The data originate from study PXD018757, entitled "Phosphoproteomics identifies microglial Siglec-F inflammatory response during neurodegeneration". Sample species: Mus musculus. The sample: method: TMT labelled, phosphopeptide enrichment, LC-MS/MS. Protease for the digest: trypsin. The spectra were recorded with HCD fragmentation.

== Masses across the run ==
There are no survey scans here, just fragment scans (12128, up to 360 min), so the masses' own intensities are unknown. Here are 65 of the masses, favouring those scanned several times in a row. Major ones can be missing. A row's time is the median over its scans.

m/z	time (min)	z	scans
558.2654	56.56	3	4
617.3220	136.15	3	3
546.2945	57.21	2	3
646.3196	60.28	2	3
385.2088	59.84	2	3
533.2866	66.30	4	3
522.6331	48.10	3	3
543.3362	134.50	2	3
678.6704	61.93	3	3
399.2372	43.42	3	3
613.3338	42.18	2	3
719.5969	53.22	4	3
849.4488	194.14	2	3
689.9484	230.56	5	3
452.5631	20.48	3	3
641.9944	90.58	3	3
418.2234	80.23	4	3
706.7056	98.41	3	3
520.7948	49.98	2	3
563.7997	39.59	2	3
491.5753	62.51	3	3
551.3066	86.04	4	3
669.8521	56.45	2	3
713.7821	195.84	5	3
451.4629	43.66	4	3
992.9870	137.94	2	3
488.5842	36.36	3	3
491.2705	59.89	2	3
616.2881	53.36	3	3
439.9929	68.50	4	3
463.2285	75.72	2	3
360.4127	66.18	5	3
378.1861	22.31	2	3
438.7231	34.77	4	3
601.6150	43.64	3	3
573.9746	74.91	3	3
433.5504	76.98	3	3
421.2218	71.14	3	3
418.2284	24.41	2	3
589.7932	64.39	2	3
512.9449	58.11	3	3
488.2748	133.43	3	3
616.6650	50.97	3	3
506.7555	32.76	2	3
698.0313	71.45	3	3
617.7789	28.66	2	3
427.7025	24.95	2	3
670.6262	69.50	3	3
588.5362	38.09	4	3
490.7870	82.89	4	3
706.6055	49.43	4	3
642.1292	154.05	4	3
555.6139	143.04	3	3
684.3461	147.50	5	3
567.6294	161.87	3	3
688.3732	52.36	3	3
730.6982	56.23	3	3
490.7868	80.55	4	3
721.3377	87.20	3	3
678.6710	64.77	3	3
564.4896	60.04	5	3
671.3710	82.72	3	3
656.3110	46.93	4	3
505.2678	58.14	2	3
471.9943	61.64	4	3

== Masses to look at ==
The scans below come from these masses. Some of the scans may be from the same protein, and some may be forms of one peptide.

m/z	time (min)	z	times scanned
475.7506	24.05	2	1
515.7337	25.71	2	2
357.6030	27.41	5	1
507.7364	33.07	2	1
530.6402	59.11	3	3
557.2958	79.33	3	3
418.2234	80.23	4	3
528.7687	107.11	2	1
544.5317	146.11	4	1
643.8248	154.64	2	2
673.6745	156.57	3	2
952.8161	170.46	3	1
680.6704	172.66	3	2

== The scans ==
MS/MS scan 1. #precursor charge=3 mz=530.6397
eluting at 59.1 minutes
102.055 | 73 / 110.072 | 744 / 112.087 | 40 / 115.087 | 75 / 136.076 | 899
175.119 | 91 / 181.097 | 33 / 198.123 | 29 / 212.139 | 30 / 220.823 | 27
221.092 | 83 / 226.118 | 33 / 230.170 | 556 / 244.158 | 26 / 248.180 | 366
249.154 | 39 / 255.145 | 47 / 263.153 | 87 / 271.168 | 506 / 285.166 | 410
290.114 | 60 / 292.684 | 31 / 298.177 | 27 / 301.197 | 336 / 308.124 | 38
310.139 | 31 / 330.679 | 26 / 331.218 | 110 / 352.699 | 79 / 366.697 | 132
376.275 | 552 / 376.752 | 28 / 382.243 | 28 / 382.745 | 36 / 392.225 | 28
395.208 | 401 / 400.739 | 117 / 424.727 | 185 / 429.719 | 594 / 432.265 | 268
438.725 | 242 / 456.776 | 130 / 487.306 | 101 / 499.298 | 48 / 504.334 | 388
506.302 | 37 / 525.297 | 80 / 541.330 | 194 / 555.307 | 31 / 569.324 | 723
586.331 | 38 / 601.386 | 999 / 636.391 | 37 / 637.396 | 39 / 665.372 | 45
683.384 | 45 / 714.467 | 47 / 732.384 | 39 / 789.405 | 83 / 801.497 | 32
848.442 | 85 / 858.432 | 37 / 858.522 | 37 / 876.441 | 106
Identified fragments: H immonium (110.072) | Y immonium (136.076) | int(PQ-CO) (198.123) | int(YG) (221.092) | int(PQ) (226.118) | whole tag (230.170) | y2-NH3^2 (244.158) | b3^2 (285.166) | int(YGS-H2O) (290.114) | y3-NH3^2 (292.684) | int(SLP) (298.177) | y3^2 (301.197) | int(YGS) (308.124) | b1 (331.218) | b4^2 (366.697) | y1 (376.275) | b5^2 (395.208) | b6-H2O^2 (429.719) | b2 (432.265) | b6^2 (438.725) | y2-NH3 (487.306) | y2 (504.334) | a3 (541.330) | b3 (569.324) | y3 (601.386) | y4 (714.467) | b4 (732.384) | b5 (789.405) | y5 (801.497) | a6 (848.442) | b6-H2O (858.432) | y6 (858.522) | b6 (876.441)
Best hit: [TMT6plex]-TTHYGSLPQK[TMT6plex], 99%
Protein: Myelin basic protein (Mbp, P04370)

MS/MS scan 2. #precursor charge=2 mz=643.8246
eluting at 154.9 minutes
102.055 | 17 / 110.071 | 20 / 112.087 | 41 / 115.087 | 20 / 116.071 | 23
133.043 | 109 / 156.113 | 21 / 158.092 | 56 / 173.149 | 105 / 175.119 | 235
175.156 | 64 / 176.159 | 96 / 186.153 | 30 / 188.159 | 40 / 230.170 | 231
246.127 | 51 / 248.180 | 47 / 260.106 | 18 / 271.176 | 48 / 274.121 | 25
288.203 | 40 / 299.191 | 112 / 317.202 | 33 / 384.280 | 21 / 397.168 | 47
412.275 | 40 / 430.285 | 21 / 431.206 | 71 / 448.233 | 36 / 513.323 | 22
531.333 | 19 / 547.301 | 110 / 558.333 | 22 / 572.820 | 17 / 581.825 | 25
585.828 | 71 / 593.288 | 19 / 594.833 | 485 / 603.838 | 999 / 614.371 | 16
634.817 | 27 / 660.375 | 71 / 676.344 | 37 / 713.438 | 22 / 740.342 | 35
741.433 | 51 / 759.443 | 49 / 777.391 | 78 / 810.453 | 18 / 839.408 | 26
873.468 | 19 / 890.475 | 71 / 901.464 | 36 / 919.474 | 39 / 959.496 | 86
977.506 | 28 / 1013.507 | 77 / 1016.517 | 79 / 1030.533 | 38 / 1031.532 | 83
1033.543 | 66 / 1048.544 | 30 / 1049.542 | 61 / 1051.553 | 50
Identified fragments: E immonium (102.055) | R-NH3 immonium (112.087) | C(cam) immonium (133.043) | y1-NH3 (158.092) | y1 (175.119) | whole tag (230.170) | y2-NH3 (271.176) | y2 (288.203) | b1 (397.168) | b2-H3PO4 (412.275) | y3-NH3 (431.206) | y3 (448.233) | b3-H3PO4 (513.323) | y4 (547.301) | b3-H2O (593.288) | precursor-H3PO4^2 (594.833) | precursor-H2O^2 (634.817) | y5 (676.344) | b4 (740.342) | b5-H3PO4 (741.433) | y6 (777.391) | b5 (839.408) | y7 (890.475) | b6-H3PO4 (901.464)
Best hit: [TMT6plex]-S[Phospho]LTEVC[Carbamidomethyl]LR, 99%
Protein: Proline-rich transmembrane protein 3 (Prrt3, Q6PE13)

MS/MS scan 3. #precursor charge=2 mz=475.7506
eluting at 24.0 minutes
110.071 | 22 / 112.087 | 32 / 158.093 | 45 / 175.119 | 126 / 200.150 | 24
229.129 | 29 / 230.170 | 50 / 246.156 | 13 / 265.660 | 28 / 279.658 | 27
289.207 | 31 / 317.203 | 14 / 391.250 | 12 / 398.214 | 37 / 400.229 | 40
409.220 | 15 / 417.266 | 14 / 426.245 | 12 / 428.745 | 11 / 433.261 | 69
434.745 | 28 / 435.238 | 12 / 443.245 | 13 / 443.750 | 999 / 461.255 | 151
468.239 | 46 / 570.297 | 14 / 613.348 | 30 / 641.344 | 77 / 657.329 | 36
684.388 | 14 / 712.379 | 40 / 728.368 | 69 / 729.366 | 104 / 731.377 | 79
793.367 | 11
Identified fragments: R-NH3 immonium (112.087) | y1-NH3 (158.093) | y1 (175.119) | y2-NH3 (229.129) | whole tag (230.170) | y2 (246.156) | a1 (289.207) | b1 (317.203) | y4-CH4SO (426.245) | a3 (433.261) | b3-H2O (443.245) | precursor-CH4SO^2 (443.750) | b3 (461.255) | y6-CH4SO (570.297) | b5-CH4SO (641.344) | b6-CH4SO (712.379)
Best hit: [TMT6plex]-SGSPM[Oxidation]AR, 98%
Protein: Myelin basic protein (Mbp, P04370)

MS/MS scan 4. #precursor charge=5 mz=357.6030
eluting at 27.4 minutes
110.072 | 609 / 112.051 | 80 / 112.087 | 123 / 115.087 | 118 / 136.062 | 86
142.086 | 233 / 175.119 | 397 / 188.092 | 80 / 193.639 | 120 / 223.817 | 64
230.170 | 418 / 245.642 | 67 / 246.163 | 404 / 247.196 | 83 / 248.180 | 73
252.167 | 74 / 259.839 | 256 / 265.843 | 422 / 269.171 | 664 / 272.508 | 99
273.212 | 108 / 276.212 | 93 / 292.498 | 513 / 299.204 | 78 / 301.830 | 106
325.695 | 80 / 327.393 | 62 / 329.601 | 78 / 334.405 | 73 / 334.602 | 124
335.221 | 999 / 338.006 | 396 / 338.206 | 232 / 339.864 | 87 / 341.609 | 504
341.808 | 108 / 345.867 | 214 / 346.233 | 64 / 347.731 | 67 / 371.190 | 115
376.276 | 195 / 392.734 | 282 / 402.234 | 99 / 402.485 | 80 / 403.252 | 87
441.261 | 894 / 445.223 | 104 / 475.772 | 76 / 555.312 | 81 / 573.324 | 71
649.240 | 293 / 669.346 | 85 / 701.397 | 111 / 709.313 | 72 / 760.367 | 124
Identified fragments: H immonium (110.072) | R-NH3 immonium (112.087) | y1 (175.119) | b1^2 (193.639) | y3^3 (223.817) | whole tag (230.170) | b4^3 (246.163) | b5^3 (301.830) | y3^2 (335.221) | precursor-H3PO4^5 (338.006) | precursor-H3PO4^5 13C (338.206) | y4^2 (392.734) | b5-H3PO4^2 (403.252) | y5^2 (441.261) | y6-H3PO4^2 (475.772)
Best hit: [TMT6plex]-RPPRS[Phospho]PDHK[TMT6plex]R, 95%
Protein: Glutamate receptor ionotropic, NMDA 2B (Grin2b, Q01097)

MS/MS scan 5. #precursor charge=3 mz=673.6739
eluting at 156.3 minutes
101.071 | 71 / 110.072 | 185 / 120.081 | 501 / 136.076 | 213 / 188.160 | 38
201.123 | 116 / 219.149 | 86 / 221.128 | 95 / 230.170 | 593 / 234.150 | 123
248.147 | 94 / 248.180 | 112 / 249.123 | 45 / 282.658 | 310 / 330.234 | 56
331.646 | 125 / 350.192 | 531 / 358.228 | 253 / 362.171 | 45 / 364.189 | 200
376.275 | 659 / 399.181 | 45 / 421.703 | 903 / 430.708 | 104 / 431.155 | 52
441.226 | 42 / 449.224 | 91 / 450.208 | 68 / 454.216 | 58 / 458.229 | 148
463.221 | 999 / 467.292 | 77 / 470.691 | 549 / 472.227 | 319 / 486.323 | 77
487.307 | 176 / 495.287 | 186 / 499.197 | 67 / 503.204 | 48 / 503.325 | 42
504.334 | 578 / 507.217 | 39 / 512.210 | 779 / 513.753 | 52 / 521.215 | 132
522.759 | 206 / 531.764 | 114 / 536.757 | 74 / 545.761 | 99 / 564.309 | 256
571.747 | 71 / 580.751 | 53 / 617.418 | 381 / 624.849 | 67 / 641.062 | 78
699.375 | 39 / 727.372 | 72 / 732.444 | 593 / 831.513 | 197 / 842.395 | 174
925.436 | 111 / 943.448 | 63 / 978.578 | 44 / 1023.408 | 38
Identified fragments: Q immonium (101.071) | H immonium (110.072) | F immonium (120.081) | Y immonium (136.076) | int(TF-CO) (221.128) | whole tag (230.170) | b2^2 (248.147) | int(TF) (249.123) | b3-H3PO4^2 (282.658) | a1 (330.234) | b3^2 (331.646) | b1 (358.228) | int(FVD) (362.171) | b4-H3PO4^2 (364.189) | y1 (376.275) | b5-H3PO4^2 (421.703) | int(DTFV) (463.221) | a2 (467.292) | b5^2 (470.691) | b6-H3PO4^2 (472.227) | y2-H2O (486.323) | y2-NH3 (487.307) | b2 (495.287) | y2 (504.334) | b6-H2O^2 (512.210) | b6^2 (521.215) | b7-H3PO4^2 (545.761) | b3-H3PO4 (564.309) | y3 (617.418) | b4-H3PO4 (727.372) | y4 (732.444) | y5 (831.513) | b5-H3PO4 (842.395) | b6-H3PO4 (943.448) | y6 (978.578) | b6-H2O (1023.408)
Best hit: [TMT6plex]-QHS[Phospho]YDTFVDLQK[TMT6plex], 99%
Protein: Glutamate receptor ionotropic, NMDA 2B (Grin2b, Q01097)

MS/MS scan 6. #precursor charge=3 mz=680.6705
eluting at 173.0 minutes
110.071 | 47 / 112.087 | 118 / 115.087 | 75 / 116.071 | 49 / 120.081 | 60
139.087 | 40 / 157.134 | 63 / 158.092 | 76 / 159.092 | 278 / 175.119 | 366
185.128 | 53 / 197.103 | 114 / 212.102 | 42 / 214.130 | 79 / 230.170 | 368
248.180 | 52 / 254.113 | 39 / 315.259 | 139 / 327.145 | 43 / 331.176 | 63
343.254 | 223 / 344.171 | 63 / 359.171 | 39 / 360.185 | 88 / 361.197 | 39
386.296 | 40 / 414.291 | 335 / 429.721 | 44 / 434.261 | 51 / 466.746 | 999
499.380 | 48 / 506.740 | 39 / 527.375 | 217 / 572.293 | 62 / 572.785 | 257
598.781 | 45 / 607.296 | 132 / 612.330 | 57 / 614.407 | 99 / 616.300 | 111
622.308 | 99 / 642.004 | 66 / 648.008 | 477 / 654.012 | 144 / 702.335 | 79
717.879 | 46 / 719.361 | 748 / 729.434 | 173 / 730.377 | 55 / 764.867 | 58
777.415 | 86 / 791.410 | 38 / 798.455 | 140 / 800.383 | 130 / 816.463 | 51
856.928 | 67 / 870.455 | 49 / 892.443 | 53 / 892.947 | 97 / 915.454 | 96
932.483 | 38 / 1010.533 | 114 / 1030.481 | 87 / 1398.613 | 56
Identified fragments: R-NH3 immonium (112.087) | F immonium (120.081) | int(AL-CO) (157.134) | y1-NH3 (158.092) | W immonium (159.092) | y1 (175.119) | int(AL) (185.128) | int(PGG) (212.102) | int(GR) (214.130) | whole tag (230.170) | a1 (315.259) | b1 (343.254) | y2-NH3 (344.171) | int(PGGF) (359.171) | y6^2 (360.185) | y2 (361.197) | a2 (386.296) | b2 (414.291) | y7-NH3^2 (429.721) | y8^2 (466.746) | a3 (499.380) | b3 (527.375) | y10^2 (572.785) | y11-H3PO4^2 (607.296) | b10-H3PO4^2 (612.330) | b4 (614.407) | y5 (622.308) | precursor-H3PO4^3 (648.008) | y6-NH3 (702.335) | b13-H3PO4^2 (717.879) | y6 (719.361) | b5 (729.434) | y14-H3PO4^2 (764.867) | b14-H3PO4^2 (791.410) | b6-H3PO4 (798.455) | y15-H3PO4^2 (800.383) | y8-NH3 (915.454) | y8 (932.483) | b8-H3PO4 (1010.533) | y9-NH3 (1030.481)
Best hit: [TMT6plex]-LALSDS[Phospho]PDGRPGGFWR, 99%
Protein: Voltage-gated potassium channel KCNC1 (Kcnc1, P15388)

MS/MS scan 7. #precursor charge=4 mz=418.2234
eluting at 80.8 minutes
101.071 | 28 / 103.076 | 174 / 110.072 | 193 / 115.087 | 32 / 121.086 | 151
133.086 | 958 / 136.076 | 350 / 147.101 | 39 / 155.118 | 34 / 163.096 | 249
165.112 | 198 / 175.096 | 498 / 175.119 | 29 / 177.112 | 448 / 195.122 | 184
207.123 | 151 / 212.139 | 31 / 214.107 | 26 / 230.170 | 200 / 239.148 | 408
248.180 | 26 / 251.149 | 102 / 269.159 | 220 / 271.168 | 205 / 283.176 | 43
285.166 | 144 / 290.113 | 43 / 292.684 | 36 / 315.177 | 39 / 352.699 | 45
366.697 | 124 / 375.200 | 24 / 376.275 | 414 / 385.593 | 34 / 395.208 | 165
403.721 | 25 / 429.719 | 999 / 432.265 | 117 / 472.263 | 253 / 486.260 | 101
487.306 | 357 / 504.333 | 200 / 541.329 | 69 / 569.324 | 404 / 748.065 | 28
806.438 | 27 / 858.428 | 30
Against scan 1, this peptide measures about 79.97 Da heavier. The peaks in common include scan 1's b2, b3, b3^2, b4^2, b5^2, y1 and y2.
Identified fragments: Q immonium (101.071) | H immonium (110.072) | Y immonium (136.076) | whole tag (230.170) | b3^2 (285.166) | y3-NH3^2 (292.684) | b4^2 (366.697) | y1 (376.275) | b5^2 (395.208) | b6-H3PO4^2 (429.719) | b2 (432.265) | b7-H3PO4^2 (486.260) | y2-NH3 (487.306) | y2 (504.333) | a3 (541.329) | b3 (569.324) | b6-H3PO4 (858.428)
Best hit: [TMT6plex]-TTHYGS[Phospho]LPQK[TMT6plex], 99%
Protein: Myelin basic protein (Mbp, P04370)

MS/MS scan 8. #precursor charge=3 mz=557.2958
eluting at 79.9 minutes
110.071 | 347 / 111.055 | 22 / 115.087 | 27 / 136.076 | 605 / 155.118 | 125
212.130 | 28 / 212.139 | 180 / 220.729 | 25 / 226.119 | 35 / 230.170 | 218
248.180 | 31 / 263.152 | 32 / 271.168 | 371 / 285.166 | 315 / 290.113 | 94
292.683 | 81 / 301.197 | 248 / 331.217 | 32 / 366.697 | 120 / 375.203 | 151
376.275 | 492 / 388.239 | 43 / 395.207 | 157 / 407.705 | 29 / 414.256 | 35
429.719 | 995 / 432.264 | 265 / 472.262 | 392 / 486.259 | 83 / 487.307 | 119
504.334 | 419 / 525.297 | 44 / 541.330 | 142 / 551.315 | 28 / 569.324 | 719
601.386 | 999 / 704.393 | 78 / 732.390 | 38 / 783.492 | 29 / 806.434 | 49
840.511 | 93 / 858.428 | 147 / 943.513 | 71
Same neutral mass as scan 7, in a different charge state. Recurring here: that scan's b2, b3, b3^2, b4^2, b5^2, y1 and y2.
Identified fragments: H immonium (110.071) | Y immonium (136.076) | int(PQ) (226.119) | whole tag (230.170) | b3^2 (285.166) | y3-NH3^2 (292.683) | y3^2 (301.197) | b1 (331.217) | b4^2 (366.697) | y1 (376.275) | b5^2 (395.207) | b2-H2O (414.256) | b6-H3PO4^2 (429.719) | b2 (432.264) | b7-H3PO4^2 (486.259) | y2-NH3 (487.307) | y2 (504.334) | a3 (541.330) | b3-H2O (551.315) | b3 (569.324) | y3 (601.386) | a4 (704.393) | b4 (732.390) | y5-H3PO4 (783.492) | y6-H3PO4 (840.511) | b6-H3PO4 (858.428)
Best hit: [TMT6plex]-TTHYGS[Phospho]LPQK[TMT6plex], 99%
Protein: Myelin basic protein (Mbp, P04370)

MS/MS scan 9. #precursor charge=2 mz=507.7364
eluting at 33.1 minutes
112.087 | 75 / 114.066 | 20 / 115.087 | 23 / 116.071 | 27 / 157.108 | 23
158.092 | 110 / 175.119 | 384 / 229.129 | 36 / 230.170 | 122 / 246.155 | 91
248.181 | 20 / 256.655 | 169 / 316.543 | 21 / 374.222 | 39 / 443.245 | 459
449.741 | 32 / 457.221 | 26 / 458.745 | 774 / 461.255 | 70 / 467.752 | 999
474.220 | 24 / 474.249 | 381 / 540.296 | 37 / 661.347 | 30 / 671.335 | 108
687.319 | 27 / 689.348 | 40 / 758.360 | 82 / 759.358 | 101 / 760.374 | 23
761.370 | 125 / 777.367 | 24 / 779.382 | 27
Identified fragments: R-NH3 immonium (112.087) | y1-H2O (157.108) | y1-NH3 (158.092) | y1 (175.119) | y2-NH3 (229.129) | whole tag (230.170) | y2 (246.155) | b2 (374.222) | b3-H3PO4 (443.245) | y4-NH3 (457.221) | precursor-H3PO4^2 (458.745) | y4 (474.249) | b4-H3PO4 (540.296) | b5-H3PO4 (671.335)
Best hit: [TMT6plex]-SGS[Phospho]PMAR, 98%
Protein: Myelin basic protein (Mbp, P04370)

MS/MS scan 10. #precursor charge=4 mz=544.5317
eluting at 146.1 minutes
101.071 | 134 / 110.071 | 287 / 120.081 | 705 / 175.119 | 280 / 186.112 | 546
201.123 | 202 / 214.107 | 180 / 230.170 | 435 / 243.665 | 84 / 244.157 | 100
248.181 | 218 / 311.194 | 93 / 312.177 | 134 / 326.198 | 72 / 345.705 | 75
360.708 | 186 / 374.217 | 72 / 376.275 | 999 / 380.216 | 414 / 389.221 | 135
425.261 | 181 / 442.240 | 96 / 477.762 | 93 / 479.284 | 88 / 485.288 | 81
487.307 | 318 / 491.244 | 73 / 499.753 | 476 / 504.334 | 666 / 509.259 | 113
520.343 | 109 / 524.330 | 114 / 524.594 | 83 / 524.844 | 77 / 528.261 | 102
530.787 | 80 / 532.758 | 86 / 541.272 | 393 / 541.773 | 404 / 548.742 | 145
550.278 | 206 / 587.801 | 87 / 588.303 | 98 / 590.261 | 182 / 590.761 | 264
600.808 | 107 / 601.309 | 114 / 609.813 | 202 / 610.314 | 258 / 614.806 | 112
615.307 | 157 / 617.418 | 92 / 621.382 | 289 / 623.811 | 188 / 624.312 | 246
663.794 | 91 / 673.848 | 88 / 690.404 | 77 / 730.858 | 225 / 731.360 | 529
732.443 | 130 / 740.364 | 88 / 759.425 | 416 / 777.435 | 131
Relative to scan 5, the neutral mass is about 156.10 Da heavier. Recurring here: that scan's y1, y2, y3 and y4. Shifted by that mass, divided by the ion's charge: that scan's b2^2 to 326.198 (b3^2 here), b5^2 to 548.742 (b6^2 here).
Identified fragments: Q immonium (101.071) | H immonium (110.071) | F immonium (120.081) | whole tag (230.170) | y2-NH3^2 (244.157) | b3^2 (326.198) | b4-H3PO4^2 (360.708) | y1 (376.275) | b5-H3PO4^2 (442.240) | y2-NH3 (487.307) | b6-H3PO4^2 (499.753) | y2 (504.334) | b6^2 (548.742) | b7-H3PO4^2 (550.278) | b7-H2O^2 (590.261) | b7-H2O^2 13C (590.761) | y3 (617.418) | b8-H3PO4^2 (623.811) | b8-H3PO4^2 13C (624.312) | b8-H2O^2 (663.794) | b10-H3PO4^2 (730.858) | y4 (732.443)
Best hit: [TMT6plex]-RQHS[Phospho]YDTFVDLQK[TMT6plex], 99%
Protein: Glutamate receptor ionotropic, NMDA 2B (Grin2b, Q01097)

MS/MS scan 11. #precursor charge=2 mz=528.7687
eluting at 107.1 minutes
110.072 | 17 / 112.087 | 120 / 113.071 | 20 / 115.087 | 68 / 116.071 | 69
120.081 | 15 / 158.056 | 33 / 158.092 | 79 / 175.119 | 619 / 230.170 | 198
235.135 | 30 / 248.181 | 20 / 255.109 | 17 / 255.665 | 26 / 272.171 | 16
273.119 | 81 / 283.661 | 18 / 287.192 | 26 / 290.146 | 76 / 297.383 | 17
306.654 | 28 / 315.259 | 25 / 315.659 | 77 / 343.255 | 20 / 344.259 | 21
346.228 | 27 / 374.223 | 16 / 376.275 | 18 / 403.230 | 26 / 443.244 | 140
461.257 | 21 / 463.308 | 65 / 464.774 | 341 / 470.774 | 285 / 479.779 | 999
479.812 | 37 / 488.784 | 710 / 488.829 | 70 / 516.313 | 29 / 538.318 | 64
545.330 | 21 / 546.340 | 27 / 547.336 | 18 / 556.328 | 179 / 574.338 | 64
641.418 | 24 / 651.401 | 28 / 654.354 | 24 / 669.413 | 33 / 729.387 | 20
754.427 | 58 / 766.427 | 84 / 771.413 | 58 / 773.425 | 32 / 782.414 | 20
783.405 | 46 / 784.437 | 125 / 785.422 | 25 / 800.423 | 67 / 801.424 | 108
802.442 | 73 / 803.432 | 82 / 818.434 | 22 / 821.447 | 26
Identified fragments: R-NH3 immonium (112.087) | y1-NH3 (158.092) | y1 (175.119) | whole tag (230.170) | y2-NH3 (273.119) | b1 (287.192) | y2 (290.146) | a2 (346.228) | b2 (374.223) | y3 (403.230) | b3-H3PO4 (443.244) | precursor-H3PO4^2 (479.779) | y4 (516.313) | b4-H3PO4 (556.328) | b5-H3PO4 (669.413) | b6-H3PO4 (784.437)
Best hit: [TMT6plex]-GSS[Phospho]LLDR, 85%; else [TMT6plex]-GSS[Phospho]ILDR, 10%
Protein: Tetratricopeptide repeat protein 7B (Ttc7b, E9Q6P5) (or a close relative)

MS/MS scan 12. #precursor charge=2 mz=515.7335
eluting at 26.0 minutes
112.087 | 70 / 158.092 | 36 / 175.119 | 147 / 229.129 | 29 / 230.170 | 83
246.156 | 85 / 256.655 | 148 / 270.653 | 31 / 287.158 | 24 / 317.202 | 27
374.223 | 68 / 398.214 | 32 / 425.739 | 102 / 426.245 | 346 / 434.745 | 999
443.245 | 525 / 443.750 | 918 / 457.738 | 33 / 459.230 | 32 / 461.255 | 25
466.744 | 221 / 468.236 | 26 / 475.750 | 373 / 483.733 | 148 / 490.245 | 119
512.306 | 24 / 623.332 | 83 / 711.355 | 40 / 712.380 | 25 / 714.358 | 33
Relative to scan 9, the neutral mass is about 15.99 Da heavier. Recurring here: that scan's b2, y1 and y2. Shifted by that mass: scan 9's y4 to 490.245.
Identified fragments: R-NH3 immonium (112.087) | y1-NH3 (158.092) | y1 (175.119) | y2-NH3 (229.129) | whole tag (230.170) | y2 (246.156) | b1 (317.202) | b2 (374.223) | y4-CH4SO (426.245) | b3-H3PO4 (443.245) | precursor-H3PO4^2 (466.744) | precursor-CH4SO^2 (483.733) | y4 (490.245)
Best hit: [TMT6plex]-SGS[Phospho]PM[Oxidation]AR, 99%
Protein: Myelin basic protein (Mbp, P04370)

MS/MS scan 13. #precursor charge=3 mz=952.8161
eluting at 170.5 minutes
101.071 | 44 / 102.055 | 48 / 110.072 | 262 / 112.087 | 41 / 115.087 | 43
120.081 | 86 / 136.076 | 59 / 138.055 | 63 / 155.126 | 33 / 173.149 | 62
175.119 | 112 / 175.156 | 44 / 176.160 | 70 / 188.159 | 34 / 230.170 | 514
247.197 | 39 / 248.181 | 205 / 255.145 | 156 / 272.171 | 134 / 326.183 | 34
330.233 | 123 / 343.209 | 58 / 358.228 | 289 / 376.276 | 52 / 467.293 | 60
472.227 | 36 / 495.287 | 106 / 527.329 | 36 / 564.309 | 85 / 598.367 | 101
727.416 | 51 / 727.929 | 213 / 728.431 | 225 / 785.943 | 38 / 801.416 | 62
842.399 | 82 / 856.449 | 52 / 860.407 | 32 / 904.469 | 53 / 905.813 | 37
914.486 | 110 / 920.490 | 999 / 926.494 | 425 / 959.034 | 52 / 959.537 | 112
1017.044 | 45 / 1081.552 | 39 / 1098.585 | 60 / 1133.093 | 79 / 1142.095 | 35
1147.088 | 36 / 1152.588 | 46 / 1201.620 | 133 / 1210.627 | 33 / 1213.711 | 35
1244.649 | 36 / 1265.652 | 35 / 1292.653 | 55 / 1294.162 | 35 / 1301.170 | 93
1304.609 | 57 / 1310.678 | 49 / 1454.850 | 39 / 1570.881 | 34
Against scan 5, this peptide measures about 837.43 Da heavier. Shared peaks include that scan's b1 and b2. Shifted by that mass: scan 5's y1 to 1213.711 (y9 here), y3 to 1454.850 (y11 here).
Identified fragments: Q immonium (101.071) | E immonium (102.055) | H immonium (110.072) | R-NH3 immonium (112.087) | F immonium (120.081) | Y immonium (136.076) | y1 (175.119) | whole tag (230.170) | y2-NH3 (255.145) | y2 (272.171) | y3-NH3 (326.183) | a1 (330.233) | y3 (343.209) | b1 (358.228) | a2 (467.293) | b6-H3PO4^2 (472.227) | b2 (495.287) | y5 (527.329) | b3-H3PO4 (564.309) | y6 (598.367) | y7 (727.416) | y11^2 (727.929) | y11^2 13C (728.431) | b5-H3PO4 (842.399) | y8 (856.449) | y15^2 (959.034) | y15^2 13C (959.537) | y9 (1213.711) | b9-H3PO4 (1304.609) | y11 (1454.850)
Best hit: [TMT6plex]-QHS[Phospho]YDTFVDLQK[TMT6plex]EEAALAPR, 90%; else [TMT6plex]-QHSYDT[Phospho]FVDLQK[TMT6plex]EEAALAPR, 10%
Protein: Glutamate receptor ionotropic, NMDA 2B (Grin2b, Q01097)

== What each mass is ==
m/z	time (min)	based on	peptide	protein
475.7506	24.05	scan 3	[TMT6plex]-SGSPM[Oxidation]AR	Mbp
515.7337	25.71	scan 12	[TMT6plex]-SGS[Phospho]PM[Oxidation]AR	Mbp
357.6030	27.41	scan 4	[TMT6plex]-RPPRS[Phospho]PDHK[TMT6plex]R	Grin2b
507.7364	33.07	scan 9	[TMT6plex]-SGS[Phospho]PMAR	Mbp
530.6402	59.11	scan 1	[TMT6plex]-TTHYGSLPQK[TMT6plex]	Mbp
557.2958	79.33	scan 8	[TMT6plex]-TTHYGS[Phospho]LPQK[TMT6plex]	Mbp
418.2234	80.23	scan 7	[TMT6plex]-TTHYGS[Phospho]LPQK[TMT6plex]	Mbp
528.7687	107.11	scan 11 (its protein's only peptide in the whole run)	[TMT6plex]-GSS[Phospho]LLDR	Ttc7b (or a close relative) (rests on one peptide)
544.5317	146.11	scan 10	[TMT6plex]-RQHS[Phospho]YDTFVDLQK[TMT6plex]	Grin2b
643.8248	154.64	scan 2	[TMT6plex]-S[Phospho]LTEVC[Carbamidomethyl]LR	Prrt3
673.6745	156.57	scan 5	[TMT6plex]-QHS[Phospho]YDTFVDLQK[TMT6plex]	Grin2b
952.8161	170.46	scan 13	[TMT6plex]-QHS[Phospho]YDTFVDLQK[TMT6plex]EEAALAPR (site uncertain)	Grin2b
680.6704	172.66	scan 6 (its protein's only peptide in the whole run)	[TMT6plex]-LALSDS[Phospho]PDGRPGGFWR	Kcnc1 (rests on one peptide)

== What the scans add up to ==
- Scans 1, 3, 7, 8, 9 and 12: 2 peptides of Myelin basic protein (Mbp, P04370). These scans cover residues 196-205 and 243-249 of its 250 residues.
- Scans 4, 5, 10 and 13: 4 peptides of Glutamate receptor ionotropic, NMDA 2B (Grin2b, Q01097). These scans cover residues 1112-1121 and 1300-1320 of its 1482 residues.